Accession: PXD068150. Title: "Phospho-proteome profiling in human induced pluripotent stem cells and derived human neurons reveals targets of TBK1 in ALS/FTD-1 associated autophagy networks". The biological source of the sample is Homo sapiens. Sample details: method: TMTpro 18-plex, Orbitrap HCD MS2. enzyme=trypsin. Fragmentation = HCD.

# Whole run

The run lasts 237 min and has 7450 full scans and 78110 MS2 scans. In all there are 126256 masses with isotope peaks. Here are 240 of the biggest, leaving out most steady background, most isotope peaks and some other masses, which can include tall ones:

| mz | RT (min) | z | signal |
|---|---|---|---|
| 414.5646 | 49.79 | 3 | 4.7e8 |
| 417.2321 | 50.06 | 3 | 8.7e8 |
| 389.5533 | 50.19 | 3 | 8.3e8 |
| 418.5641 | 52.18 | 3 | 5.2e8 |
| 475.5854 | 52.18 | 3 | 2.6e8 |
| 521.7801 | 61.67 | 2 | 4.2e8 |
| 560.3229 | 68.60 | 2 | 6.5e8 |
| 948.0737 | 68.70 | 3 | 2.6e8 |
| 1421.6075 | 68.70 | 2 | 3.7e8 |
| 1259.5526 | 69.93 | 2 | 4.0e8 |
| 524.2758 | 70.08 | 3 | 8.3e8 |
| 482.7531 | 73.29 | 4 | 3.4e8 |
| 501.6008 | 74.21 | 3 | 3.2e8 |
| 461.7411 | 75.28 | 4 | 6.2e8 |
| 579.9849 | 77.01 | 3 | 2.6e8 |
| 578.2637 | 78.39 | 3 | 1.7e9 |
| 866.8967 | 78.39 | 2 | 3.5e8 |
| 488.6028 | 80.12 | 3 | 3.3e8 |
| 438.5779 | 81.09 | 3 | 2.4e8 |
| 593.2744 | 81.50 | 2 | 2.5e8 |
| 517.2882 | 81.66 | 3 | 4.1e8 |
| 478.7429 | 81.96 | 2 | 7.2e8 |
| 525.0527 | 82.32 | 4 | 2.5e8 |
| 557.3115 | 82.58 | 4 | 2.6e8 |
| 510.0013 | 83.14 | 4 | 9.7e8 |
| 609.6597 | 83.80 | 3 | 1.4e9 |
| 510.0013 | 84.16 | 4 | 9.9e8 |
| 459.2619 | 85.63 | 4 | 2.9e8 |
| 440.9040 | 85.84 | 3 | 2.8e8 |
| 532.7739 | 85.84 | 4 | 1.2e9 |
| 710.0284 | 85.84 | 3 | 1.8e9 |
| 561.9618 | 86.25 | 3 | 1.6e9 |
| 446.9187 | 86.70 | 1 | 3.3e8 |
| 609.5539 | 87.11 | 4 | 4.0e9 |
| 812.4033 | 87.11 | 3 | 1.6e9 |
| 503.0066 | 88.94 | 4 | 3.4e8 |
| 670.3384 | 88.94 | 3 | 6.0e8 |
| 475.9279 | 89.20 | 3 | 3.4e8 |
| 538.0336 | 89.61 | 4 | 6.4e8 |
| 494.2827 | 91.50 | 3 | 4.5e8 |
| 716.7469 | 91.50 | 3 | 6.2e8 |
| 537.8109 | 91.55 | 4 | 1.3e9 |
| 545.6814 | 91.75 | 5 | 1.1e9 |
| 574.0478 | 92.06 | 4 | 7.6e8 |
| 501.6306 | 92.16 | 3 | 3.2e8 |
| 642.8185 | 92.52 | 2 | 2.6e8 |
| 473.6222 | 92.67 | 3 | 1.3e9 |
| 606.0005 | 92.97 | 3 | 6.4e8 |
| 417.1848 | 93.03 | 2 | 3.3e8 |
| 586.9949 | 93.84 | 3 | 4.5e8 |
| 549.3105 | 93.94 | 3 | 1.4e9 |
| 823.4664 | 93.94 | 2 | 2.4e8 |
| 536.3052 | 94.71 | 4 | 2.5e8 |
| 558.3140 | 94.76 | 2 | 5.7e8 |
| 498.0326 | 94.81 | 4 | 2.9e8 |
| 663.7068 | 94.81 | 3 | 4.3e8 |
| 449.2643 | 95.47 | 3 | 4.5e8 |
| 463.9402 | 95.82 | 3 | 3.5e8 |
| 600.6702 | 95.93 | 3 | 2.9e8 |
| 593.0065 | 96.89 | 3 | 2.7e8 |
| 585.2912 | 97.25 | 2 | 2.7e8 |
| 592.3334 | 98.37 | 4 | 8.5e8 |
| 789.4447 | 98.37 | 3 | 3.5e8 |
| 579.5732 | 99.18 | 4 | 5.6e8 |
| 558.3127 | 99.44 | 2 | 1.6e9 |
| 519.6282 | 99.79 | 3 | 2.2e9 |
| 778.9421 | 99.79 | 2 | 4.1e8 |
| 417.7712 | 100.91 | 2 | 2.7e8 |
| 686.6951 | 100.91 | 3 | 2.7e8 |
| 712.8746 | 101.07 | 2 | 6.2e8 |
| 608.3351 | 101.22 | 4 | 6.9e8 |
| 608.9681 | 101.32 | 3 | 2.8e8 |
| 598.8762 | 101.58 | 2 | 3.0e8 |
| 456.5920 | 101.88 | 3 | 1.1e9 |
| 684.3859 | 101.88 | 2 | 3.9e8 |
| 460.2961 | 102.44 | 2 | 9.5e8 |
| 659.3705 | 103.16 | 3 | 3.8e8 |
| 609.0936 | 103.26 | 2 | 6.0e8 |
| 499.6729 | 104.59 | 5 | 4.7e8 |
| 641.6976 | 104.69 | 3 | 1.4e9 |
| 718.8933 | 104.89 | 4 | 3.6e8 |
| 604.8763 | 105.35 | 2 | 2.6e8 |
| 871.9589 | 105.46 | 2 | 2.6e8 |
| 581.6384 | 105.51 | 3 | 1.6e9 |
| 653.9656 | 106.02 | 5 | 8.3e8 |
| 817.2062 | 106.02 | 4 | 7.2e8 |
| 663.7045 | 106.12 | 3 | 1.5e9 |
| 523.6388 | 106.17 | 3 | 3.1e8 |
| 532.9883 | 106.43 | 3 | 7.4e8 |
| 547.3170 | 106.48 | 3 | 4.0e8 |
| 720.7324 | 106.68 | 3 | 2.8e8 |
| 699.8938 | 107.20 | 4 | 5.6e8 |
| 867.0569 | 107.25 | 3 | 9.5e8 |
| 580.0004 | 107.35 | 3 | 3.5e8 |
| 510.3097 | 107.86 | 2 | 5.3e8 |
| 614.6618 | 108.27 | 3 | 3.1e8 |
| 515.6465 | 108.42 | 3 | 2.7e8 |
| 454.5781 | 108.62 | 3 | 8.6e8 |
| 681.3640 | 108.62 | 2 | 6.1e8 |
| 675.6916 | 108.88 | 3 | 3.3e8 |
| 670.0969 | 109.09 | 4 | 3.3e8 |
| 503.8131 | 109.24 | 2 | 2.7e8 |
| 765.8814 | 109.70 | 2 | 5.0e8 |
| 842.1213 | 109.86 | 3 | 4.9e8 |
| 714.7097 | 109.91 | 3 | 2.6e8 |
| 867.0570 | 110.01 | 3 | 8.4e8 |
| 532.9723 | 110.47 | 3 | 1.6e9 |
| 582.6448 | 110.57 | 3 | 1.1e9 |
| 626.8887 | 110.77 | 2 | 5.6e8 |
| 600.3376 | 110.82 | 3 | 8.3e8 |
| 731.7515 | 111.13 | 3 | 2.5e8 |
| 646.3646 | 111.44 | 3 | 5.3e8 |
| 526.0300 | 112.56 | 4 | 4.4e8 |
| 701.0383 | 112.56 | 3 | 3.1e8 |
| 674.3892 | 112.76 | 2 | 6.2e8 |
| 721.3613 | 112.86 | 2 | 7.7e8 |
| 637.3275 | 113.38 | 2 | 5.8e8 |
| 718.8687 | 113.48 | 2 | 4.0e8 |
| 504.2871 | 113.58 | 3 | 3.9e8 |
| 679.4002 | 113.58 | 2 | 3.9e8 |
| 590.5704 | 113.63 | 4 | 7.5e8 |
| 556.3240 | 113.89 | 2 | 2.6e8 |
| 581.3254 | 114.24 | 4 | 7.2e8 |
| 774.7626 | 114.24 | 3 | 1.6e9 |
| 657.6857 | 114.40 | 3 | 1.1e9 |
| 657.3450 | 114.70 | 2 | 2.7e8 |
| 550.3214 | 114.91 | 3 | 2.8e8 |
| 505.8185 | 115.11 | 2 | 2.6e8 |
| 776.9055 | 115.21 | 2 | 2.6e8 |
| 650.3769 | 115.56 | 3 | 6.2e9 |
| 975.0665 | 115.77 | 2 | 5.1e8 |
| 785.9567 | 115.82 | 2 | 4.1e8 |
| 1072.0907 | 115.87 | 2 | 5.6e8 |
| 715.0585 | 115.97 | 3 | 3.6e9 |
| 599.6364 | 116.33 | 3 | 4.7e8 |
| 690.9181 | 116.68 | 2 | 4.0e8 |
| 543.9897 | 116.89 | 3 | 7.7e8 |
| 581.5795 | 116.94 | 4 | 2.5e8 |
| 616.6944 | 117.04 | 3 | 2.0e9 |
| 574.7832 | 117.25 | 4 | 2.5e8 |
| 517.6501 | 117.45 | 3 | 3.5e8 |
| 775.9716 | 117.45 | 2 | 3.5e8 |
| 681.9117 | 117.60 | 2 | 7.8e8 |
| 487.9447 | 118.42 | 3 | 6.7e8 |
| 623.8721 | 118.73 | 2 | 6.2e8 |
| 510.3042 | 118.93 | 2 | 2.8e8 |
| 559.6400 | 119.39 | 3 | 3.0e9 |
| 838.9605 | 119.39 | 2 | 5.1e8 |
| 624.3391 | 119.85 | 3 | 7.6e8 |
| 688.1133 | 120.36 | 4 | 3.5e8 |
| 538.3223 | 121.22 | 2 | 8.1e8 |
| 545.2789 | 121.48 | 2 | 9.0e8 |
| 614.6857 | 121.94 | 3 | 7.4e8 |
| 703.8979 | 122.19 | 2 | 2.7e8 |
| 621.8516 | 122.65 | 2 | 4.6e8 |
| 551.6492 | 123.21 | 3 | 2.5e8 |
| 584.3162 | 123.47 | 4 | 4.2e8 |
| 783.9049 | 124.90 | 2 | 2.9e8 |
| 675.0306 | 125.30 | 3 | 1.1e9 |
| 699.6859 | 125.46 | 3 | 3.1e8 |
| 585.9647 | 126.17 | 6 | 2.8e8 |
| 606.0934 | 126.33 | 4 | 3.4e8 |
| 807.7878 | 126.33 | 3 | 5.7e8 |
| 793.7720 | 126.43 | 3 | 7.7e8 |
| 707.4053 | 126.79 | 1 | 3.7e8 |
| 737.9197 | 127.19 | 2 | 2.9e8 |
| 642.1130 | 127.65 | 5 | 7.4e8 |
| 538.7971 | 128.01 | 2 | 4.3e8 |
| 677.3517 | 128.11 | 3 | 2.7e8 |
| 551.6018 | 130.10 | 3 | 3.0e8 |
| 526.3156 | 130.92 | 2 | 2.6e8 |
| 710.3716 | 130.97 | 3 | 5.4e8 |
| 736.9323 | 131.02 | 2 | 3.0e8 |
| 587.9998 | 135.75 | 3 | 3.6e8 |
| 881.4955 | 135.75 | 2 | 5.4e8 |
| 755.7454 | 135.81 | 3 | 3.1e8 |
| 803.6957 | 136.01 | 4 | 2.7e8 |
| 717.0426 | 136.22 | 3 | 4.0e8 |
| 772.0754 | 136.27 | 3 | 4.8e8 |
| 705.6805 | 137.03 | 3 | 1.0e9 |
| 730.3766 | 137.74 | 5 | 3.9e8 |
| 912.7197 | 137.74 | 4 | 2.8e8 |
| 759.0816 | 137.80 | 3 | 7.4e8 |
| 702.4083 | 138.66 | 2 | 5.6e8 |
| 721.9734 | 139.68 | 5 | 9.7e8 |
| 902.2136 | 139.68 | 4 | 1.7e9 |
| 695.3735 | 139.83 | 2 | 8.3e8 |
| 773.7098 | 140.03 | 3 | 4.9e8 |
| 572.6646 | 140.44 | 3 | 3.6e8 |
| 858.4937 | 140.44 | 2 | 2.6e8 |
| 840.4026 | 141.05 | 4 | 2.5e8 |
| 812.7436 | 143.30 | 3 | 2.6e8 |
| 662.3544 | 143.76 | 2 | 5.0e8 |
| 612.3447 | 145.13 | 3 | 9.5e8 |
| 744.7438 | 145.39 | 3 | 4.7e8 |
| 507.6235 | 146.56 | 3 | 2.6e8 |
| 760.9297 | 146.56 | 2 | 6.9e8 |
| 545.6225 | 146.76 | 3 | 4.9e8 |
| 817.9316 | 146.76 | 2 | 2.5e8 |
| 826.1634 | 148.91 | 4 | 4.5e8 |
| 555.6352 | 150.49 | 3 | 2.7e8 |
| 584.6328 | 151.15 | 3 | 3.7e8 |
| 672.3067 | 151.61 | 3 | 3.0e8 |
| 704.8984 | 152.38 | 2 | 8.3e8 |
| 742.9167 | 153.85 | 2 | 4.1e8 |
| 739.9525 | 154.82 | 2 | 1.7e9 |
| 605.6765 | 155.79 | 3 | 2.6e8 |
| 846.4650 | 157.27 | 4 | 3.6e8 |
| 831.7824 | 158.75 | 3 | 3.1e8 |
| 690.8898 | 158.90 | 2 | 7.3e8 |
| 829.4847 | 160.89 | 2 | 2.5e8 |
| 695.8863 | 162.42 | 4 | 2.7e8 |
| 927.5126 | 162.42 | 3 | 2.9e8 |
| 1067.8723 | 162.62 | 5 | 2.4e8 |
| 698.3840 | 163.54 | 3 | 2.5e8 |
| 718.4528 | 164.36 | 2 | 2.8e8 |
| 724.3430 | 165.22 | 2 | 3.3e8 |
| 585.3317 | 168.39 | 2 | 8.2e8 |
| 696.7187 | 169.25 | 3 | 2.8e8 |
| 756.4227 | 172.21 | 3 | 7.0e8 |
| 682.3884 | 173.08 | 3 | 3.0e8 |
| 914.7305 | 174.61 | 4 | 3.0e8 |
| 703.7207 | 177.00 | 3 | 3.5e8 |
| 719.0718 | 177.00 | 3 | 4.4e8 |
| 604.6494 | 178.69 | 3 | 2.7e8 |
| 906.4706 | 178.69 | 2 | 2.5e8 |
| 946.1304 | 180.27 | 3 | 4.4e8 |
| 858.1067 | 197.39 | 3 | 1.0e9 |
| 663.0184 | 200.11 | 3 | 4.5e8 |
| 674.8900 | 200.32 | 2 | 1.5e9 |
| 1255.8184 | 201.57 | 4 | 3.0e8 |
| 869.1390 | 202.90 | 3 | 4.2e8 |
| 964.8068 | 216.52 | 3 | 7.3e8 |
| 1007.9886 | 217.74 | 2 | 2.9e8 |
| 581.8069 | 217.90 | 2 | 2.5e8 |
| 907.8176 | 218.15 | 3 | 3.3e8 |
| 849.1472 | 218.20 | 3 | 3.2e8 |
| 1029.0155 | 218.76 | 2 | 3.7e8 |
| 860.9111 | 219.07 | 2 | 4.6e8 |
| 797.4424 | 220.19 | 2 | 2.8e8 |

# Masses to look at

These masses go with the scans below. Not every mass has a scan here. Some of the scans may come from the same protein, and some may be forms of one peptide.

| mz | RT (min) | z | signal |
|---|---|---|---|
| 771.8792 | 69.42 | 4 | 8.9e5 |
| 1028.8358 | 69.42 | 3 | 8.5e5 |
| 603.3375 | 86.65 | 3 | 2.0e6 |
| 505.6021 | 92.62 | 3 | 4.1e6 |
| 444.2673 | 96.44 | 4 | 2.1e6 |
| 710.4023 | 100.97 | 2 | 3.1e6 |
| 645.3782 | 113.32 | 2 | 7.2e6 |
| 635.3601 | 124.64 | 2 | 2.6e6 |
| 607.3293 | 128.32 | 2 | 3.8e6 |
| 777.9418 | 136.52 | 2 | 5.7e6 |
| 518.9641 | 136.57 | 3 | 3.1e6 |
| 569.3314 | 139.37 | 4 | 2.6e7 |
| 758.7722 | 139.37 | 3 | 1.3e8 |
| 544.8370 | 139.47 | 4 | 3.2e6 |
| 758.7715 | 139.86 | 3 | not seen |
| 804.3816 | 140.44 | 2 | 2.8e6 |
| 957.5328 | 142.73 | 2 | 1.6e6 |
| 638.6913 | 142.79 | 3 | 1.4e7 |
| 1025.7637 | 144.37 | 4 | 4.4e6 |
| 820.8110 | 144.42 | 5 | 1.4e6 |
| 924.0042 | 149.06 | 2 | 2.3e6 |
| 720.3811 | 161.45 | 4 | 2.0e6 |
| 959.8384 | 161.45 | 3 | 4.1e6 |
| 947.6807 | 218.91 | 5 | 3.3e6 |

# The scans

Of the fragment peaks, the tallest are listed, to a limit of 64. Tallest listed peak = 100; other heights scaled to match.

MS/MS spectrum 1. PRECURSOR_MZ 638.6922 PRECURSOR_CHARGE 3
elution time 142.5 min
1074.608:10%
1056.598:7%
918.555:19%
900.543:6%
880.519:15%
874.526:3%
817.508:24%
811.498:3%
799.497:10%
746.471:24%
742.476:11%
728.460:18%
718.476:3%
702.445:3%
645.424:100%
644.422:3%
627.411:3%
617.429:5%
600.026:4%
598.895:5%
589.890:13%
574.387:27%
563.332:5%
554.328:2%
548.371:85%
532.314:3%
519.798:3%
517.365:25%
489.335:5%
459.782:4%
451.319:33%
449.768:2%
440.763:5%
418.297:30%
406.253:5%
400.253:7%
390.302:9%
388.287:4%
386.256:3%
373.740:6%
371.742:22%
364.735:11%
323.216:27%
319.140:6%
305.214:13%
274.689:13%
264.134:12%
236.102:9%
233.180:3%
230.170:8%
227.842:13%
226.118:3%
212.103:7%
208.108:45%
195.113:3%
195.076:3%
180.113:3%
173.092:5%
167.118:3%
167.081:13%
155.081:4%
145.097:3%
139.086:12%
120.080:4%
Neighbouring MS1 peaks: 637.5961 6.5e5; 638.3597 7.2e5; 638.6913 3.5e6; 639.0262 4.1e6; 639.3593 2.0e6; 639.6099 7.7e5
Possible peptides:
1. [+304.2071]-LVGATATSS[+79.9663]PPPK[+304.2071] (0.98)
From: UAP56-interacting factor (FYTTD1, Q96QD9)
Ions assigned: 145.097 -> internal AT-CO; 155.081 -> internal AT-H2O; 167.118 -> internal PP-CO; 173.092 -> internal AT; 195.113 -> internal PP; 274.689 -> y2^2+; 305.214 -> cleaved tag; 323.216 -> y3^2+; 371.742 -> y4^2+; 390.302 -> a1; 406.253 -> y5-H3PO4^2+; 418.297 -> b1; 449.768 -> y6-H3PO4^2+; 451.319 -> y1; 517.365 -> b2; 548.371 -> y2; 574.387 -> b3; 617.429 -> a4; 627.411 -> b4-H2O; 645.424 -> b4; 718.476 -> a5; 728.460 -> b5-H2O; 742.476 -> y4; 746.471 -> b5; 799.497 -> b6-H2O; 811.498 -> y5-H3PO4; 817.508 -> b6; 900.543 -> b7-H2O; 918.555 -> b7; 1074.608 -> b9-H3PO4

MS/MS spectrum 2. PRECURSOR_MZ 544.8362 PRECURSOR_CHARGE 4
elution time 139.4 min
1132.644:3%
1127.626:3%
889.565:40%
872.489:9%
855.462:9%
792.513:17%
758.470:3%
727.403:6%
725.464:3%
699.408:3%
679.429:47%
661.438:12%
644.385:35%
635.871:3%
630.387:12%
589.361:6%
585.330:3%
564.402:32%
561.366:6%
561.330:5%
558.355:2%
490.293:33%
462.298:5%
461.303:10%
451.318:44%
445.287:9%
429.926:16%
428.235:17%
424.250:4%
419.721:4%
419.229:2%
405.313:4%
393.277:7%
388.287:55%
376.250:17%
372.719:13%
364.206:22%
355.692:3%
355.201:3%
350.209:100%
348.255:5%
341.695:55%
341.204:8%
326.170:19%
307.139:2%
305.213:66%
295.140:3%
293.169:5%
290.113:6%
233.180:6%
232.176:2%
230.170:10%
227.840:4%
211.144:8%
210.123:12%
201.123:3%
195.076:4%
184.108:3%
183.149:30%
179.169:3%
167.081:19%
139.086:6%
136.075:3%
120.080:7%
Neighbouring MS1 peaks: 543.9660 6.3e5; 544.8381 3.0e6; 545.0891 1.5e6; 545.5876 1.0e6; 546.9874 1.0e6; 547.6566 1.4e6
Possible peptides:
1. [+304.2071]-ANAS[-18.0106]PQK[+304.2071]PLDLK[+304.2071] (0.85)
From: Nuclear receptor corepressor 2 (NCOR2, Q9Y618)
Ions assigned: 295.140 -> internal S[-18.0106]PQ; 305.213 -> cleaved tag; 326.170 -> internal PLD; 348.255 -> a1; 376.250 -> b1; 445.287 -> y5^2+; 451.318 -> y1; 462.298 -> a2; 490.293 -> b2; 561.330 -> b3; 564.402 -> y2; 635.871 -> b7-NH3^2+; 644.385 -> b7^2+; 661.438 -> y6^2+; 679.429 -> y3; 699.408 -> a5; 725.464 -> y7^2+; 727.403 -> b5; 758.470 -> internal K[+304.2071]PLD; 792.513 -> y4; 855.462 -> b6; 889.565 -> y5

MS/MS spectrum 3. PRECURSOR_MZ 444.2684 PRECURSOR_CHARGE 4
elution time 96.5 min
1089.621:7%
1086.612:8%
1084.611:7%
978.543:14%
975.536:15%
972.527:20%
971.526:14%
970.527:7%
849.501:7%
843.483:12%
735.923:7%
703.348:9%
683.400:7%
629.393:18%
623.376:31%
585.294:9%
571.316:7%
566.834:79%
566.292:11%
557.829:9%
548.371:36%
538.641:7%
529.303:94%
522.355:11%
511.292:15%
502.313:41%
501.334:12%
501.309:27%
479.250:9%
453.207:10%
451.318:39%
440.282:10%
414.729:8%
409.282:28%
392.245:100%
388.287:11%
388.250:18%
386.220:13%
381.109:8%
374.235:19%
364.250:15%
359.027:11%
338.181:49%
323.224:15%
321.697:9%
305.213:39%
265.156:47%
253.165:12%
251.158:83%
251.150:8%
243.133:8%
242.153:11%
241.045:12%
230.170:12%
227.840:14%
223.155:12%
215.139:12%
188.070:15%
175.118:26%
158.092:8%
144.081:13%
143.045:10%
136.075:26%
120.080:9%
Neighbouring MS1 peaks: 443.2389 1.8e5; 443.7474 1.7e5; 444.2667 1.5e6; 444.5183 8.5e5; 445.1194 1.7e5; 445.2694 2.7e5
Possible peptides:
1. [+304.2071]-SHLEGELRPK[+304.2071] (0.99)
From: Nuclear receptor corepressor 2 (NCOR2, Q9Y618)
Ions assigned: 215.139 -> internal LE-CO; 223.155 -> internal HL-CO; 243.133 -> internal LE; 251.150 -> internal HL; 265.156 -> b2^2+; 305.213 -> cleaved tag; 321.697 -> b3^2+; 364.250 -> a1; 386.220 -> b4^2+; 392.245 -> b1; 409.282 -> y4^2+; 414.729 -> b5^2+; 451.318 -> y1; 479.250 -> b6^2+; 501.309 -> a2; 502.313 -> y6^2+; 511.292 -> b2-H2O; 529.303 -> b2; 548.371 -> y2; 557.829 -> y7-H2O^2+; 566.834 -> y7^2+; 623.376 -> y8^2+

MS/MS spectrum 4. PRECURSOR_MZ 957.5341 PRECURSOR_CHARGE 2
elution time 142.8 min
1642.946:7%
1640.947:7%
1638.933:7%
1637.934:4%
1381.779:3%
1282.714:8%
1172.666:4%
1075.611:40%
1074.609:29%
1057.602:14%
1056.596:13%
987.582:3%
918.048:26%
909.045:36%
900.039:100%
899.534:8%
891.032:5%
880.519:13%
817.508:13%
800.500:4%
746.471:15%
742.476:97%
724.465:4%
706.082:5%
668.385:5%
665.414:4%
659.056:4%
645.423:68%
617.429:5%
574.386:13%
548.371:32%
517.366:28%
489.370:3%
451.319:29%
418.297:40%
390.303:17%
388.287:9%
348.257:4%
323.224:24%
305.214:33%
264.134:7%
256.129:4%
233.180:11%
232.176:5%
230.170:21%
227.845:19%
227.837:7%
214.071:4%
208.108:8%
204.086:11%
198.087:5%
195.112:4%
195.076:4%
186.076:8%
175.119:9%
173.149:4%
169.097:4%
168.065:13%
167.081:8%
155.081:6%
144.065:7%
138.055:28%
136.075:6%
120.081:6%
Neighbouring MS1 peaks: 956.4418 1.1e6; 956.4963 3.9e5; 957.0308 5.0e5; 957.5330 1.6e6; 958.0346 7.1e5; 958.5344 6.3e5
Same neutral mass as scan 1, in a different charge state and at about the same time. Recurring here: that scan's b2, b3, b4, b5, b6, y1, y2 and y4.
Possible peptides:
1. [+304.2071]-LVGATATSS[+79.9663]PPPK[+304.2071] (0.65)
2. [+304.2071]-LVGATATS[+79.9663]SPPPK[+304.2071] (0.25)
3. [+304.2071]-LVGATAT[+79.9663]SSPPPK[+304.2071] (0.10)
From: UAP56-interacting factor (FYTTD1, Q96QD9)
Ions assigned under the best match: 305.214 -> cleaved tag; 390.303 -> a1; 418.297 -> b1; 451.319 -> y1; 489.370 -> a2; 517.366 -> b2; 548.371 -> y2; 574.386 -> b3; 617.429 -> a4; 645.423 -> b4; 724.465 -> y4-H2O; 742.476 -> y4; 746.471 -> b5; 817.508 -> b6; 987.582 -> b8-H2O; 1074.609 -> b9-H3PO4

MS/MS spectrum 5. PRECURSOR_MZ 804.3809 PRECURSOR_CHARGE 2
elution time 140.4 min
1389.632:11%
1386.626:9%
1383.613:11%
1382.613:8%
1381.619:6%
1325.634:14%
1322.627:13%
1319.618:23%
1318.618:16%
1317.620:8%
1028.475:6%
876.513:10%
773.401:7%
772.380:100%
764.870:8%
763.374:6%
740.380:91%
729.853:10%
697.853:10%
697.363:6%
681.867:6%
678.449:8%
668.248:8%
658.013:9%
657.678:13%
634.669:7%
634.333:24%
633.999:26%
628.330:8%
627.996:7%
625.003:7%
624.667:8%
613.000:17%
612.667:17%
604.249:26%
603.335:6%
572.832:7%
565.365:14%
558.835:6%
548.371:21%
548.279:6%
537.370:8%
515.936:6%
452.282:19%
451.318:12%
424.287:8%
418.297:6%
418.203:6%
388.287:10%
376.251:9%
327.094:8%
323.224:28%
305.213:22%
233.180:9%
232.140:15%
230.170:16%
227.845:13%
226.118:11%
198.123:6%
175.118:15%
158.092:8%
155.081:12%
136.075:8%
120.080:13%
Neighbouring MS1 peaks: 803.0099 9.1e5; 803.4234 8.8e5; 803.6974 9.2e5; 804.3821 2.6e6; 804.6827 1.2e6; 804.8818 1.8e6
Possible peptides:
1. [+304.2071]-FILM[+15.9949]DC[+57.0215]M[+15.9949]EGR (0.90)
From: Ragulator complex protein LAMTOR2 (LAMTOR2, Q9Y2Q5)
Ions assigned: 120.080 -> F immonium; 158.092 -> y1-NH3; 175.118 -> y1; 232.140 -> y2; 305.213 -> cleaved tag; 424.287 -> a1; 452.282 -> b1; 537.370 -> a2; 565.365 -> b2; 604.249 -> y5-CH4SO; 668.248 -> y5; 678.449 -> b3; 772.380 -> precursor-CH4SO^2+; 876.513 -> b5-CH4SO

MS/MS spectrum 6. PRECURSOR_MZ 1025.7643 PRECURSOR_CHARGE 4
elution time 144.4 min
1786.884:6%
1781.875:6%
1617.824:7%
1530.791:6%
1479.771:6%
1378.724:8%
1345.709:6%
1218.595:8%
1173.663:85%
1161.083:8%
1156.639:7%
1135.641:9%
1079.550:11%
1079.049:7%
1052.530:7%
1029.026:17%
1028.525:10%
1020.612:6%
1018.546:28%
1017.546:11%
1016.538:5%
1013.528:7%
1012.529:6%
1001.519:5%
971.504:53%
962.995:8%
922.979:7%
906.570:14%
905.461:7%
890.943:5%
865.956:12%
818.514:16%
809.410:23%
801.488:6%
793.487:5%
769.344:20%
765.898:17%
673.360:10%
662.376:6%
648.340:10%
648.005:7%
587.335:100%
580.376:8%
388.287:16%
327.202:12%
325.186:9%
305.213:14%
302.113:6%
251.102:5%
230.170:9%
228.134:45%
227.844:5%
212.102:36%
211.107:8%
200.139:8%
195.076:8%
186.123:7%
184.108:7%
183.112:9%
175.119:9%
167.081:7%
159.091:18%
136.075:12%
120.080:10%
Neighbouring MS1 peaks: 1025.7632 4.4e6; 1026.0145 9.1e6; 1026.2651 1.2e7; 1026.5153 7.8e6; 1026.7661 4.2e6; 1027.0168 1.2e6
Possible peptides:
1. LNVFK[+304.2071]NDQDTWDYTNPNLSGQGDPGSNPNK[+304.2071]R (0.99)
From: Heterogeneous nuclear ribonucleoprotein L (HNRNPL, P14866)
Ions assigned: 120.080 -> F immonium; 136.075 -> Y immonium; 159.091 -> W immonium; 175.119 -> y1; 184.108 -> internal NP-CO; 200.139 -> a2; 211.107 -> b2-NH3; 212.102 -> internal NP; 228.134 -> b2; 302.113 -> internal WD; 305.213 -> cleaved tag; 325.186 -> internal PNL; 327.202 -> b3; 580.376 -> internal FK[+304.2071]; 587.335 -> y8^2+; 648.005 -> y16^3+; 648.340 -> y16^3+ 13C; 662.376 -> internal K[+304.2071]ND; 673.360 -> y10^2+; 765.898 -> y12^2+; 793.487 -> internal NVFK[+304.2071]; 801.488 -> y4-NH3; 809.410 -> y13^2+; 818.514 -> y4; 865.956 -> y14^2+; 890.943 -> b12^2+; 906.570 -> b5; 922.979 -> y15^2+; 962.995 -> y16-NH3^2+; 971.504 -> y16^2+; 1020.612 -> b6; 1028.525 -> y17^2+; 1029.026 -> y17^2+ 13C; 1079.049 -> y18^2+; 1079.550 -> y18^2+ 13C; 1135.641 -> b7; 1156.639 -> y8-NH3; 1173.663 -> y8; 1345.709 -> y10; 1378.724 -> b9; 1479.771 -> b10; 1530.791 -> y12; 1617.824 -> y13

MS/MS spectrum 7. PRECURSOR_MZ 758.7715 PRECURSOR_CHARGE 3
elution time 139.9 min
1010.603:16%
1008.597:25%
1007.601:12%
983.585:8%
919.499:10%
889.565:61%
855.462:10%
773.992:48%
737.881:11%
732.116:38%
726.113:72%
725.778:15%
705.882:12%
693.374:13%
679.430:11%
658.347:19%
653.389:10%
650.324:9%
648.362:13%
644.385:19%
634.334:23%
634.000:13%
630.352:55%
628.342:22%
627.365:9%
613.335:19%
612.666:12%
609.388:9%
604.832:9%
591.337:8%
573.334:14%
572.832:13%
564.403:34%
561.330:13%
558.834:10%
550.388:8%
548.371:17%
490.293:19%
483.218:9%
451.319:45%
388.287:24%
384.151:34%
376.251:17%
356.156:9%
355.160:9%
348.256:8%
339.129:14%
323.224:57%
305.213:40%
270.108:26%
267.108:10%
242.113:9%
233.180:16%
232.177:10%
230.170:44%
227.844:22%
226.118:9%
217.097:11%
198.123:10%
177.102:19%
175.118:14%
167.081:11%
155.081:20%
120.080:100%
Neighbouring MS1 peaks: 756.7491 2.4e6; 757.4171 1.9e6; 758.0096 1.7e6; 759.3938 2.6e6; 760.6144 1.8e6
Compared with scan 2, the neutral mass is about 97.98 Da heavier. Shared peaks include scan 2's b1, b2, b3, y1, y2, y3 and y5. Shifted by that mass, divided by the ion's charge: that scan's b7^2+ to 693.374.
Possible peptides:
1. [+304.2071]-ANAS[+79.9663]PQK[+304.2071]PLDLK[+304.2071] (0.99)
From: Nuclear receptor corepressor 2 (NCOR2, Q9Y618)
Ions assigned: 305.213 -> cleaved tag; 348.256 -> a1; 376.251 -> b1; 451.319 -> y1; 490.293 -> b2; 561.330 -> b3; 564.403 -> y2; 630.352 -> b4-H3PO4; 644.385 -> b7-H3PO4^2+; 679.430 -> y3; 693.374 -> b7^2+; 726.113 -> precursor-H3PO4^3+; 773.992 -> y8^2+; 855.462 -> b6-H3PO4; 889.565 -> y5; 983.585 -> internal PQK[+304.2071]PLD

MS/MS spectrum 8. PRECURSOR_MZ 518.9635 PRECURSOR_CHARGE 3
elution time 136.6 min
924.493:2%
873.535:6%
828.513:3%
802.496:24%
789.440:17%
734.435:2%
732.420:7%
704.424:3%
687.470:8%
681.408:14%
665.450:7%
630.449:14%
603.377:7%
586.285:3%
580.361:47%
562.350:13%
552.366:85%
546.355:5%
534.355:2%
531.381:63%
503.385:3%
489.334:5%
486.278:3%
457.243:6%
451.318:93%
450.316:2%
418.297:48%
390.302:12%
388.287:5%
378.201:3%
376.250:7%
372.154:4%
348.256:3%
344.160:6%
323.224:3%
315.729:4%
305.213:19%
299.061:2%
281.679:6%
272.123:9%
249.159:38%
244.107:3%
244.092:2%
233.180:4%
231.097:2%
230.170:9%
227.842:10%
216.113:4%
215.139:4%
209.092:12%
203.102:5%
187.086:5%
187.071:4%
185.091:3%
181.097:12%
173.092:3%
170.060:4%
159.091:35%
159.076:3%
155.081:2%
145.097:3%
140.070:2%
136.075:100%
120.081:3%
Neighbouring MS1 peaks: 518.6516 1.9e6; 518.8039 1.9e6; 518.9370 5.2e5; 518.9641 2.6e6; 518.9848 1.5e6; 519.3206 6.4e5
Possible peptides:
1. [+304.2071]-ALGGEGWEK[+304.2071] (0.99)
From: FAD synthase (FLAD1, Q8NFF5)
Ions assigned: 159.091 -> W immonium; 244.092 -> internal GGE; 281.679 -> y2-H2O^2+; 305.213 -> cleaved tag; 348.256 -> a1; 376.250 -> b1; 451.318 -> y1; 489.334 -> b2; 546.355 -> b3; 562.350 -> y2-H2O; 580.361 -> y2; 603.377 -> b4; 704.424 -> a5; 732.420 -> b5; 789.440 -> b6
Looks chimeric with: [+304.2071]-IIVGDATEK[+304.2071], 3+, precursor 518.65. Ions: 531.381 -> b2; 630.449 -> b3; 681.408 -> y3; 687.470 -> b4; 802.496 -> b5; 873.535 -> b6; 924.493 -> y6

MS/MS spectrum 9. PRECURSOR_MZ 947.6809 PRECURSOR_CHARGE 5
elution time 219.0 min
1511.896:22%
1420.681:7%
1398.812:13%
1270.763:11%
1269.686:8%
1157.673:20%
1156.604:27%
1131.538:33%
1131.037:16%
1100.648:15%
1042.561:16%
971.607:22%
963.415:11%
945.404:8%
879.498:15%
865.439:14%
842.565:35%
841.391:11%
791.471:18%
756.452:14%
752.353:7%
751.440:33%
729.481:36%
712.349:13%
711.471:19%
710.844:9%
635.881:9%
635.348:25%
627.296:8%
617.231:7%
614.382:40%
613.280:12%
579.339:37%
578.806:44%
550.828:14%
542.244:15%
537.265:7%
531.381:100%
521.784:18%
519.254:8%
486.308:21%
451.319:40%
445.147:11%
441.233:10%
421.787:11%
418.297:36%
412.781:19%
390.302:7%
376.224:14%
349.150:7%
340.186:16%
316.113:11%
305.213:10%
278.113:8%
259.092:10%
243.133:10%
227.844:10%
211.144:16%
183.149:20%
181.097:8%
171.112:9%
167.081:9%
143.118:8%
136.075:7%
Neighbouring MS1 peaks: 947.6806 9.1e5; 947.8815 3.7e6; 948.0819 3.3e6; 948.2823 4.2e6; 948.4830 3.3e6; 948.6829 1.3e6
Possible peptides: no peptide assigned

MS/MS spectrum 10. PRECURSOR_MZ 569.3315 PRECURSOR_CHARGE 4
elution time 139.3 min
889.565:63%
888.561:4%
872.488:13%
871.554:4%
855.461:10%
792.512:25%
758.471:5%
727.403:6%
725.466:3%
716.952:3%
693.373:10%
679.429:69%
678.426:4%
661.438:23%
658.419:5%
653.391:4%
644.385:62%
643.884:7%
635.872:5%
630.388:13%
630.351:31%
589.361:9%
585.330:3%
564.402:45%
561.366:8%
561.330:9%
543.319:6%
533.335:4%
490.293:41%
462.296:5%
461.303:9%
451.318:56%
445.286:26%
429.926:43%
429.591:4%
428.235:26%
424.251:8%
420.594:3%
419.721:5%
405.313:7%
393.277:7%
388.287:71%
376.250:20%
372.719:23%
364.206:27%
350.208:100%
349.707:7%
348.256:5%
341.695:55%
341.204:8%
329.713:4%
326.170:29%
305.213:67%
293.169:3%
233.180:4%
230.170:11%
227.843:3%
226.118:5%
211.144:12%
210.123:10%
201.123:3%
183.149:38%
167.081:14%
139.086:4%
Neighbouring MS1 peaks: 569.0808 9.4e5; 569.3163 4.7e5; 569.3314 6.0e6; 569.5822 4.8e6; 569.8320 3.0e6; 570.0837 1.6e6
Same neutral mass as scan 7, in a different charge state. Shared peaks include scan 7's b1, b2, b3, b7^2+, y1, y2, y3 and y5.
Possible peptides:
1. [+304.2071]-ANAS[+79.9663]PQK[+304.2071]PLDLK[+304.2071] (0.99)
From: Nuclear receptor corepressor 2 (NCOR2, Q9Y618)
Ions assigned: 183.149 -> internal PL-CO; 211.144 -> internal PL; 226.118 -> internal PQ; 305.213 -> cleaved tag; 326.170 -> internal PLD; 348.256 -> a1; 376.250 -> b1; 445.286 -> y5^2+; 451.318 -> y1; 462.296 -> a2; 490.293 -> b2; 533.335 -> a3; 543.319 -> b3-H2O; 561.330 -> b3; 561.366 -> internal QK[+304.2071]; 564.402 -> y2; 630.351 -> b4-H3PO4; 644.385 -> b7-H3PO4^2+; 658.419 -> internal PQK[+304.2071]; 661.438 -> y6^2+; 679.429 -> y3; 693.373 -> b7^2+; 716.952 -> y7-NH3^2+; 725.466 -> y7^2+; 727.403 -> b5-H3PO4; 758.471 -> internal K[+304.2071]PLD; 792.512 -> y4; 855.461 -> b6-H3PO4; 871.554 -> y5-H2O; 889.565 -> y5

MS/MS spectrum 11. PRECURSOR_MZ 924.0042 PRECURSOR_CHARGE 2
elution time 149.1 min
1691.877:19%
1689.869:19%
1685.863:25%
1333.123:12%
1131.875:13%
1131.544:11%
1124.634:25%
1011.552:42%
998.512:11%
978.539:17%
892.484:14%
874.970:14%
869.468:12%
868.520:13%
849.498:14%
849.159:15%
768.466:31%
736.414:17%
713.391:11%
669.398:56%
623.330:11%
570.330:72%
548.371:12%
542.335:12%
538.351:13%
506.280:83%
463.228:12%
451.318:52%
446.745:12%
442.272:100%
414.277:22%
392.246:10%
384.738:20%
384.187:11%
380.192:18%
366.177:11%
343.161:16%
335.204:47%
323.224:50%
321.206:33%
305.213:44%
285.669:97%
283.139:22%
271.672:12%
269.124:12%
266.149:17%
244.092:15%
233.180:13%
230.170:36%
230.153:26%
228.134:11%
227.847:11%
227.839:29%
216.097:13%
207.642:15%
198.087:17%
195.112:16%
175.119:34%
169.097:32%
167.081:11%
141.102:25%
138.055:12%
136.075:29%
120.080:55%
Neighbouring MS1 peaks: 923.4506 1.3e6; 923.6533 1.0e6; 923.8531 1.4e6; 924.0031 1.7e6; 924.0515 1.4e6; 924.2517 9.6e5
Possible peptides:
1. [+304.2071]-SSSGLLEW[+15.9949]ESK[+304.2071] (0.40)
From: Heterogeneous nuclear ribonucleoprotein L (HNRNPL, P14866), if the peptide is right
Ions assigned: 305.213 -> cleaved tag; 392.246 -> b1; 451.318 -> y1; 538.351 -> y2; 623.330 -> b4; 736.414 -> b5; 849.498 -> b6; 869.468 -> y4; 978.539 -> b7; 998.512 -> y5

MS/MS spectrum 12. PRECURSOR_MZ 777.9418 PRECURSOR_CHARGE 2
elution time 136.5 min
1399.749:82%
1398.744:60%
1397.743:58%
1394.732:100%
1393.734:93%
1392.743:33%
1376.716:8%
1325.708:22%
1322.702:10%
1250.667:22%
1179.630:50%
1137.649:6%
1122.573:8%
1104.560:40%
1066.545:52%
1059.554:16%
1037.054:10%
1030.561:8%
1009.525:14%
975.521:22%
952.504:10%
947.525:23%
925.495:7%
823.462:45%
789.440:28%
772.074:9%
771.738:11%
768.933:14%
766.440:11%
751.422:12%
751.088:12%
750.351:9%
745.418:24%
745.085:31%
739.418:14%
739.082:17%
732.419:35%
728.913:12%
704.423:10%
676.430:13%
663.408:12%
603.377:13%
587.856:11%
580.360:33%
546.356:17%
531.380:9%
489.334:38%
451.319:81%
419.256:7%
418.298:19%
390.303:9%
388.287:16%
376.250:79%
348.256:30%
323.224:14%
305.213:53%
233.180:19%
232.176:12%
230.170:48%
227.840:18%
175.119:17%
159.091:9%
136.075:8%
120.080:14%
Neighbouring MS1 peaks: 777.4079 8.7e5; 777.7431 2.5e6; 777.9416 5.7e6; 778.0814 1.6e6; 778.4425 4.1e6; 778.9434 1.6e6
The same neutral mass as scan 8, in a different charge state and at about the same time. Recurring here: scan 8's b1, b2, b3, b4, b5, b6, y1 and y2.
Possible peptides:
1. [+304.2071]-ALGGEGWEK[+304.2071] (0.99)
From: FAD synthase (FLAD1, Q8NFF5)
Ions assigned: 159.091 -> W immonium; 305.213 -> cleaved tag; 348.256 -> a1; 376.250 -> b1; 451.319 -> y1; 489.334 -> b2; 546.356 -> b3; 580.360 -> y2; 603.377 -> b4; 704.423 -> a5; 732.419 -> b5; 766.440 -> y3; 768.933 -> precursor-H2O^2+; 789.440 -> b6; 823.462 -> y4; 947.525 -> a7; 952.504 -> y5; 975.521 -> b7; 1009.525 -> y6; 1066.545 -> y7; 1104.560 -> b8; 1179.630 -> y8

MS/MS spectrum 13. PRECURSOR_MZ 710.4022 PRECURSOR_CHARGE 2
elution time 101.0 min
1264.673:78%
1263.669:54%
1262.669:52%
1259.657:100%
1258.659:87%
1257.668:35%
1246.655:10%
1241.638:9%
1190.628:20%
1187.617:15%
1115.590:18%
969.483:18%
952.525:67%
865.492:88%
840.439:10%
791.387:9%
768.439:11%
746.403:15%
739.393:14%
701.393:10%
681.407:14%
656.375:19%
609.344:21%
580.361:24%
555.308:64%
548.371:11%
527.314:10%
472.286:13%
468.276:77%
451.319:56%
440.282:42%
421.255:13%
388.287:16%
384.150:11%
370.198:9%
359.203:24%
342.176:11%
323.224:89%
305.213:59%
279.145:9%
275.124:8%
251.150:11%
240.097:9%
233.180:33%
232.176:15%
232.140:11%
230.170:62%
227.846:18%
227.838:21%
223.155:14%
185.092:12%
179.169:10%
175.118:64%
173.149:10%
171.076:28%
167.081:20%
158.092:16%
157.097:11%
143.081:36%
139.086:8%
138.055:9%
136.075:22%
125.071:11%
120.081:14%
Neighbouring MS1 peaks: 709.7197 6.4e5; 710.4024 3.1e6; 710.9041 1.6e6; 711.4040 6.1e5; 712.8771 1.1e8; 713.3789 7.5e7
Possible peptides:
1. [+304.2071]-YSPSTEK[+304.2071] (0.99)
From: Nuclear receptor-binding factor 2 (NRBF2, Q96F24)
Ions assigned: 136.075 -> Y immonium; 305.213 -> cleaved tag; 440.282 -> a1; 451.319 -> y1; 468.276 -> b1; 527.314 -> a2; 555.308 -> b2; 580.361 -> y2; 681.407 -> y3; 701.393 -> precursor-H2O^2+; 739.393 -> b4; 768.439 -> y4; 840.439 -> b5; 865.492 -> y5; 952.525 -> y6; 969.483 -> b6

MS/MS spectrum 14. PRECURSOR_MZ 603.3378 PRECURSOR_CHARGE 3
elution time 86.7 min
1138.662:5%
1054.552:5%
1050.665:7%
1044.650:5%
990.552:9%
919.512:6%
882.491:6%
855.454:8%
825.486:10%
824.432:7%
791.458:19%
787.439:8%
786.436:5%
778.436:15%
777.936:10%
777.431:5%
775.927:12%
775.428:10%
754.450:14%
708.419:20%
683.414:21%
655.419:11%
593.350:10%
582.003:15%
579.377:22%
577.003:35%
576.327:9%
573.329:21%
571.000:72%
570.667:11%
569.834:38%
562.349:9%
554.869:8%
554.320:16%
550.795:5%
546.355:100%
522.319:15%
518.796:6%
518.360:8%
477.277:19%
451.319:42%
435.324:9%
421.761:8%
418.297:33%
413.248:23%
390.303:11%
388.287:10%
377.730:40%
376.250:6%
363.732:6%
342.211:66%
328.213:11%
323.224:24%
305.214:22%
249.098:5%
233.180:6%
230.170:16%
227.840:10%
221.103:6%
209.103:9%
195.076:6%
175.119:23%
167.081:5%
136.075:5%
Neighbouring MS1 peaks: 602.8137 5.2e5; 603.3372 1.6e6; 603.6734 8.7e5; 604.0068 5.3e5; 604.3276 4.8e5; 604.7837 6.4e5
Possible peptides:
1. [+304.2071]-LQHAAQM[+15.9949]EQK[+304.2071] (0.99)
From: Inositol 1,4,5-trisphosphate-gated calcium channel ITPR3 (ITPR3, Q14573)
Ions assigned: 209.103 -> internal HA; 305.214 -> cleaved tag; 342.211 -> b3^2+; 377.730 -> b4^2+; 390.303 -> a1; 413.248 -> b5^2+; 418.297 -> b1; 451.319 -> y1; 477.277 -> b6^2+; 518.360 -> a2; 546.355 -> b2; 550.795 -> b7^2+; 562.349 -> y2-NH3; 579.377 -> y2; 582.003 -> precursor-CH4SO^3+; 655.419 -> a3; 683.414 -> b3; 708.419 -> y3; 754.450 -> b4; 791.458 -> y4-CH4SO; 825.486 -> b5; 855.454 -> y4; 919.512 -> y5-CH4SO; 990.552 -> y6-CH4SO; 1054.552 -> y6

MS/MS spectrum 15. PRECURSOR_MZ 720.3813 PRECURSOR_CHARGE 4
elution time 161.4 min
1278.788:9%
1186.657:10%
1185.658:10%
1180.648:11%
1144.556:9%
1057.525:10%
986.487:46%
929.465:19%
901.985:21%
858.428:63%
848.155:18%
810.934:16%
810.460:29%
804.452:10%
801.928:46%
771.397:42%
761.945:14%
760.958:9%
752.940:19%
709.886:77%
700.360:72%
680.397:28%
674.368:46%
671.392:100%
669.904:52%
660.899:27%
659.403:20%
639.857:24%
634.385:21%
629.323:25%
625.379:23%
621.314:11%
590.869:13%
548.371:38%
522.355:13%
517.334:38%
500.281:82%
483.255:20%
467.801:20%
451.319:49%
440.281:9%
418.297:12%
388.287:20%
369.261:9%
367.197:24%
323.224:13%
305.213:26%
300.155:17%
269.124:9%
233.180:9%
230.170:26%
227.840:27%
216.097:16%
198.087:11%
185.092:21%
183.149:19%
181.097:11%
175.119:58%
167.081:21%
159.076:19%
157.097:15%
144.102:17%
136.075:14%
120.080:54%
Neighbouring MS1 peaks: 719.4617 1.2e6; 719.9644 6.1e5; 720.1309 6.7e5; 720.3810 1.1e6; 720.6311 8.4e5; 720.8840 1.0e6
Possible peptides:
1. [+304.2071]-K[+304.2071]QS[+79.9663]VFSAPSLSAGASAAEPLDR via the M+1 peak (0.99)
From: Inositol 1,4,5-trisphosphate-gated calcium channel ITPR3 (ITPR3, Q14573)
Ions assigned: 120.080 -> F immonium; 157.097 -> internal PS-CO; 159.076 -> internal SA; 167.081 -> internal PS-H2O; 175.119 -> y1; 185.092 -> internal PS; 198.087 -> internal SAG-H2O; 216.097 -> internal SAG; 305.213 -> cleaved tag; 369.261 -> b1^2+; 467.801 -> b3-H3PO4^2+; 483.255 -> y4-NH3; 500.281 -> y4; 517.334 -> b4-H3PO4^2+; 590.869 -> b5-H3PO4^2+; 629.323 -> y5; 634.385 -> b6-H3PO4^2+; 639.857 -> b5^2+; 669.904 -> b7-H3PO4^2+; 674.368 -> b6-H2O^2+; 700.360 -> y6; 709.886 -> b7-H2O^2+; 761.945 -> b9-H3PO4^2+; 771.397 -> y7; 801.928 -> b9-H2O^2+; 810.934 -> b9^2+; 858.428 -> y8; 901.985 -> b11-H2O^2+; 929.465 -> y9; 986.487 -> y10; 1057.525 -> y11; 1144.556 -> y12

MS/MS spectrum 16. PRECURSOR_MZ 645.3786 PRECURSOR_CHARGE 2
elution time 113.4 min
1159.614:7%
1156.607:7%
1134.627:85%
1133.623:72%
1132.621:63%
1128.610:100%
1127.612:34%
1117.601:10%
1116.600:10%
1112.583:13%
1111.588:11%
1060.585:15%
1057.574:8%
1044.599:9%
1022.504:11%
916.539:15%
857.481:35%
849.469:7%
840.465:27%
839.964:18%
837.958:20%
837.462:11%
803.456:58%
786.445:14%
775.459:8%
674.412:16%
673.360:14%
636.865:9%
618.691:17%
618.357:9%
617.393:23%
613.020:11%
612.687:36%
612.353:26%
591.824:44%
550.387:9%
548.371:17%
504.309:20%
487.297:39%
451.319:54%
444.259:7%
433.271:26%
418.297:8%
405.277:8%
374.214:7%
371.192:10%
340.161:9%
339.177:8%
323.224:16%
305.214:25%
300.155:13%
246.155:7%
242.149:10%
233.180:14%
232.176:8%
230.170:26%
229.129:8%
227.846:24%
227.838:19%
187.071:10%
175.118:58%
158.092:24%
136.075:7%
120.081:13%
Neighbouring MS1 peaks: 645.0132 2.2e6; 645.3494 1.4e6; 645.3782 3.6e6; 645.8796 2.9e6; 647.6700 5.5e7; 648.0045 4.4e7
Possible peptides:
1. [+304.2071]-QALGELQAR (0.99)
From: FAD synthase (FLAD1, Q8NFF5)
Ions assigned: 158.092 -> y1-NH3; 175.118 -> y1; 229.129 -> y2-NH3; 242.149 -> internal ALG; 246.155 -> y2; 300.155 -> internal LGE; 305.214 -> cleaved tag; 371.192 -> internal ELQ; 374.214 -> y3; 405.277 -> a1; 433.271 -> b1; 487.297 -> y4; 504.309 -> b2; 617.393 -> b3; 636.865 -> precursor-NH3^2+; 673.360 -> y6; 674.412 -> b4; 775.459 -> a5; 786.445 -> y7; 803.456 -> b5; 857.481 -> y8; 916.539 -> b6; 1044.599 -> b7

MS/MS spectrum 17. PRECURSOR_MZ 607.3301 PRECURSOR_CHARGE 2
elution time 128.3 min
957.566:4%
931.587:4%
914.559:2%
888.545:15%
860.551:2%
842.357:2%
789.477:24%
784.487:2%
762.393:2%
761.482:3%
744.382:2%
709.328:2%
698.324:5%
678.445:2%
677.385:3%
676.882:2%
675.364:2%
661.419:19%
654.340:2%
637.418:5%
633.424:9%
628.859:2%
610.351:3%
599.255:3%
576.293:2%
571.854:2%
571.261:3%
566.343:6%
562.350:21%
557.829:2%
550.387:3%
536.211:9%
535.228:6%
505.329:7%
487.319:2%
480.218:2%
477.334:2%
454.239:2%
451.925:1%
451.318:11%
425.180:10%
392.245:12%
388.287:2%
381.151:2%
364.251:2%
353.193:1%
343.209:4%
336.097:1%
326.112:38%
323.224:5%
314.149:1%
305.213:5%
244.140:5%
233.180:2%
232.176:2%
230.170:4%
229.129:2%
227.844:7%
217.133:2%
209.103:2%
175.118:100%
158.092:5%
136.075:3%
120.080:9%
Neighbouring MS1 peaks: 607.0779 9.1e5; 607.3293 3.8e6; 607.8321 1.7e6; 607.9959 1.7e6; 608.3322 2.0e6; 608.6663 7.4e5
Possible peptides:
1. [+304.2071]-SLGVQVC[+47.9847]R (0.90)
From: FAD synthase (FLAD1, Q8NFF5)
Ions assigned: 158.092 -> y1-NH3; 175.118 -> y1; 305.213 -> cleaved tag; 326.112 -> y2; 364.251 -> a1; 392.245 -> b1; 425.180 -> y3; 477.334 -> a2; 487.319 -> b2-H2O; 505.329 -> b2; 535.228 -> y4-H2O; 536.211 -> y4-NH3; 562.350 -> b3; 633.424 -> a4; 661.419 -> b4; 709.328 -> y6; 761.482 -> a5; 789.477 -> b5; 860.551 -> a6; 888.545 -> b6

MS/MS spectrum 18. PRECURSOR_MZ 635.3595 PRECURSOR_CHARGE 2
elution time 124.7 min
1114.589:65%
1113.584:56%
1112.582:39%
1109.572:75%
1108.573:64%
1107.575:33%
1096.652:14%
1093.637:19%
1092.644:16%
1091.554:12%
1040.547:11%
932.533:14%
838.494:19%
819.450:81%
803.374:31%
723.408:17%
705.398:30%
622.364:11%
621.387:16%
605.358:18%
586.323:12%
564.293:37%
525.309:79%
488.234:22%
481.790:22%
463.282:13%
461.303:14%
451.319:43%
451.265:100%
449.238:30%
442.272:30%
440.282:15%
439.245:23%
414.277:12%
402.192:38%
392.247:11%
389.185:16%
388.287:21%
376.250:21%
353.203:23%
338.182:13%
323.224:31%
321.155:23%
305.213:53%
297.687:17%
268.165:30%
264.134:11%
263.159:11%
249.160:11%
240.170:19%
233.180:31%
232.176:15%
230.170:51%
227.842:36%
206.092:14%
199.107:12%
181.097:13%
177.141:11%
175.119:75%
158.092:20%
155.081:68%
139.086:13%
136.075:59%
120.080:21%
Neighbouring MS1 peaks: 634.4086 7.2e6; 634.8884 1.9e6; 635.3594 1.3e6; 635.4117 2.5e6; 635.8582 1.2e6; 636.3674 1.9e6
Possible peptides:
1. [+304.2071]-GVSGVDLYR (0.99)
From: Nuclear receptor corepressor 2 (NCOR2, Q9Y618)
Ions assigned: 136.075 -> Y immonium; 158.092 -> y1-NH3; 175.119 -> y1; 305.213 -> cleaved tag; 321.155 -> y2-NH3; 338.182 -> y2; 451.265 -> y3; 461.303 -> b2; 605.358 -> b4; 819.450 -> b6; 932.533 -> b7

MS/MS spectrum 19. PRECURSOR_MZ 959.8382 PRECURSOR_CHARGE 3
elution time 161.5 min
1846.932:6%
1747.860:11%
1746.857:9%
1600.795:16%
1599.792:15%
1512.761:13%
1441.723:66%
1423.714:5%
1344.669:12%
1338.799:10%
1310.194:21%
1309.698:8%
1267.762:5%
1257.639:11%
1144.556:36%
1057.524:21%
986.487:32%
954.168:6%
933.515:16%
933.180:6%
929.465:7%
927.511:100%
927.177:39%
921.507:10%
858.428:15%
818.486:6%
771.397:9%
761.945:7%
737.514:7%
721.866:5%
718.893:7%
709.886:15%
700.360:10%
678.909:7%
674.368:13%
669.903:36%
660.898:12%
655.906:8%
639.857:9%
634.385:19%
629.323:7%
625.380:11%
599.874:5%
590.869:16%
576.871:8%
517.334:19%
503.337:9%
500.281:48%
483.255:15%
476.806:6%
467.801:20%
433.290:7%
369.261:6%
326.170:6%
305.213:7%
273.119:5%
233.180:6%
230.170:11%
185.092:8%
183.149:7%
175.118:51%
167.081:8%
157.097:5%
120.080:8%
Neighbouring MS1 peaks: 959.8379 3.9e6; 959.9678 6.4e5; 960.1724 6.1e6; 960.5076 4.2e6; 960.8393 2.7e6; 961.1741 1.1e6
Possible peptides:
1. [+304.2071]-K[+304.2071]QS[+79.9663]VFSAPSLSAGASAAEPLDR (0.99)
From: Inositol 1,4,5-trisphosphate-gated calcium channel ITPR3 (ITPR3, Q14573)
Ions assigned: 120.080 -> F immonium; 157.097 -> internal PS-CO; 167.081 -> internal PS-H2O; 175.118 -> y1; 185.092 -> internal PS; 273.119 -> y2-NH3; 305.213 -> cleaved tag; 326.170 -> internal PLD; 369.261 -> b1^2+; 433.290 -> b2^2+; 467.801 -> b3-H3PO4^2+; 483.255 -> y4-NH3; 500.281 -> y4; 517.334 -> b4-H3PO4^2+; 590.869 -> b5-H3PO4^2+; 629.323 -> y5; 634.385 -> b6-H3PO4^2+; 639.857 -> b5^2+; 669.903 -> b7-H3PO4^2+; 674.368 -> b6-H2O^2+; 700.360 -> y6; 709.886 -> b7-H2O^2+; 718.893 -> b7^2+; 737.514 -> b1; 761.945 -> b9-H3PO4^2+; 771.397 -> y7; 818.486 -> b10-H3PO4^2+; 858.428 -> y8; 927.177 -> precursor-H3PO4^3+; 927.511 -> precursor-H3PO4^3+ 13C; 929.465 -> y9; 954.168 -> precursor-NH3^3+; 986.487 -> y10; 1057.524 -> y11; 1144.556 -> y12; 1257.639 -> y13; 1267.762 -> b6-H3PO4; 1338.799 -> b7-H3PO4; 1344.669 -> y14; 1423.714 -> y15-H2O; 1441.723 -> y15; 1512.761 -> y16; 1599.792 -> y17; 1600.795 -> y17 13C; 1746.857 -> y18; 1747.860 -> y18 13C

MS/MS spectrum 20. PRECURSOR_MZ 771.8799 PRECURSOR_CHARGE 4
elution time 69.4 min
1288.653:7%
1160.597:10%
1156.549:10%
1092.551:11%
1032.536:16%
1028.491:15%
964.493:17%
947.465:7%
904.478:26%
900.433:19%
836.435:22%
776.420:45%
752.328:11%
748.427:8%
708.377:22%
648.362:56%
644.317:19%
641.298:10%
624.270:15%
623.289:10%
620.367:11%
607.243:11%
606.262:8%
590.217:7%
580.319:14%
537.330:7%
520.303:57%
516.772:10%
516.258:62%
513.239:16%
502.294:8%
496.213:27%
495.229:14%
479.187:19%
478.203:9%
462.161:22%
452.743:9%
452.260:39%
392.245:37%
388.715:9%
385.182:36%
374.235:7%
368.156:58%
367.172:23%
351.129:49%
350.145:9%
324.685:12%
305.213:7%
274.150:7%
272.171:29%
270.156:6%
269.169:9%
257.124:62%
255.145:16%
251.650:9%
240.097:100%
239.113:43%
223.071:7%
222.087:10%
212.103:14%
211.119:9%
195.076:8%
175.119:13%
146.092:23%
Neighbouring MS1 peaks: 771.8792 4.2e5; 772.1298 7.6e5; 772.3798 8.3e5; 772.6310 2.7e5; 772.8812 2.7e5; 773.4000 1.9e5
Possible peptides:
1. [+304.2071]-SQQQQQQQQQQQQQQQQQPM[+15.9949]PR (0.99)
From: Nuclear receptor corepressor 2 (NCOR2, Q9Y618)
Ions assigned: 175.119 -> y1; 255.145 -> y2-NH3; 272.171 -> y2; 305.213 -> cleaved tag; 385.182 -> internal QQQ; 392.245 -> b1; 452.260 -> y4-CH4SO; 502.294 -> b2-H2O; 513.239 -> internal QQQQ; 516.258 -> y4; 520.303 -> b2; 580.319 -> y5-CH4SO; 620.367 -> a3; 644.317 -> y5; 648.362 -> b3; 708.377 -> y6-CH4SO; 748.427 -> a4; 776.420 -> b4; 836.435 -> y7-CH4SO; 900.433 -> y7; 904.478 -> b5; 964.493 -> y8-CH4SO; 1028.491 -> y8; 1032.536 -> b6; 1092.551 -> y9-CH4SO; 1156.549 -> y9; 1160.597 -> b7; 1288.653 -> b8

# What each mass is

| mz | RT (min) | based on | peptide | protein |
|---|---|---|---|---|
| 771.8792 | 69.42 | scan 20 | [+304.2071]-SQQQQQQQQQQQQQQQQQPM[+15.9949]PR | NCOR2 |
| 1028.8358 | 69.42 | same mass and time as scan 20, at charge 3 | [+304.2071]-SQQQQQQQQQQQQQQQQQPM[+15.9949]PR | NCOR2 |
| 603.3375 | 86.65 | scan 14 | [+304.2071]-LQHAAQM[+15.9949]EQK[+304.2071] | ITPR3 |
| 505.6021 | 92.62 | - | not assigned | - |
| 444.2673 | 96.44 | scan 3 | [+304.2071]-SHLEGELRPK[+304.2071] | NCOR2 |
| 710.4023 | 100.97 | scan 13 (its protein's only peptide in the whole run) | [+304.2071]-YSPSTEK[+304.2071] | NRBF2 (rests on one peptide) |
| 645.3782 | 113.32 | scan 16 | [+304.2071]-QALGELQAR | FLAD1 |
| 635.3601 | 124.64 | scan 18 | [+304.2071]-GVSGVDLYR | NCOR2 |
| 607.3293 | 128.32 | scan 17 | [+304.2071]-SLGVQVC[+47.9847]R | FLAD1 |
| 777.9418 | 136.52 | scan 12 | [+304.2071]-ALGGEGWEK[+304.2071] | FLAD1 |
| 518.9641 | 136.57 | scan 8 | [+304.2071]-ALGGEGWEK[+304.2071] | FLAD1 |
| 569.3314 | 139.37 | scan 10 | [+304.2071]-ANAS[+79.9663]PQK[+304.2071]PLDLK[+304.2071] | NCOR2 |
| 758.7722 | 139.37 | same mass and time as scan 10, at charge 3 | [+304.2071]-ANAS[+79.9663]PQK[+304.2071]PLDLK[+304.2071] | NCOR2 |
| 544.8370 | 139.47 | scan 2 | [+304.2071]-ANAS[-18.0106]PQK[+304.2071]PLDLK[+304.2071] | NCOR2 |
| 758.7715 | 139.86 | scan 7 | [+304.2071]-ANAS[+79.9663]PQK[+304.2071]PLDLK[+304.2071] | NCOR2 |
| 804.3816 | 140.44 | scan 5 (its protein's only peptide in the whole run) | [+304.2071]-FILM[+15.9949]DC[+57.0215]M[+15.9949]EGR | LAMTOR2 (rests on one peptide) |
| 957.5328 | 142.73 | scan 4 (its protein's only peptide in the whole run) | [+304.2071]-LVGATATSS[+79.9663]PPPK[+304.2071] (site uncertain) | FYTTD1 (rests on one peptide) |
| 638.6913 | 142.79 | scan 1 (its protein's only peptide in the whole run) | [+304.2071]-LVGATATSS[+79.9663]PPPK[+304.2071] | FYTTD1 (rests on one peptide) |
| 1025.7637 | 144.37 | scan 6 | LNVFK[+304.2071]NDQDTWDYTNPNLSGQGDPGSNPNK[+304.2071]R | HNRNPL |
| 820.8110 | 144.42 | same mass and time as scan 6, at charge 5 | LNVFK[+304.2071]NDQDTWDYTNPNLSGQGDPGSNPNK[+304.2071]R | HNRNPL |
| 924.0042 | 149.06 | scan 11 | [+304.2071]-SSSGLLEW[+15.9949]ESK[+304.2071] (only a guess) | HNRNPL, if the peptide is right |
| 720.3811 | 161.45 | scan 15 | [+304.2071]-K[+304.2071]QS[+79.9663]VFSAPSLSAGASAAEPLDR via the M+1 peak | ITPR3 |
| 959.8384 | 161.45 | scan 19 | [+304.2071]-K[+304.2071]QS[+79.9663]VFSAPSLSAGASAAEPLDR | ITPR3 |
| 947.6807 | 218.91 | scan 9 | not assigned | - |

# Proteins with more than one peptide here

- Scans 2, 3, 7, 10, 18 and 20: 4 peptides of Nuclear receptor corepressor 2 (NCOR2, Q9Y618). These scans cover residues 493-514, 953-964, 1617-1625 and 2077-2086 of its 2514 residues.
- Scans 8, 12, 16 and 17: 3 peptides of FAD synthase (FLAD1, Q8NFF5). These scans cover residues 141-148, 211-219 and 469-477 of its 587 residues.
- Scans 14, 15 and 19: 2 peptides of Inositol 1,4,5-trisphosphate-gated calcium channel ITPR3 (ITPR3, Q14573). These scans cover residues 93-102 and 932-953 of its 2671 residues.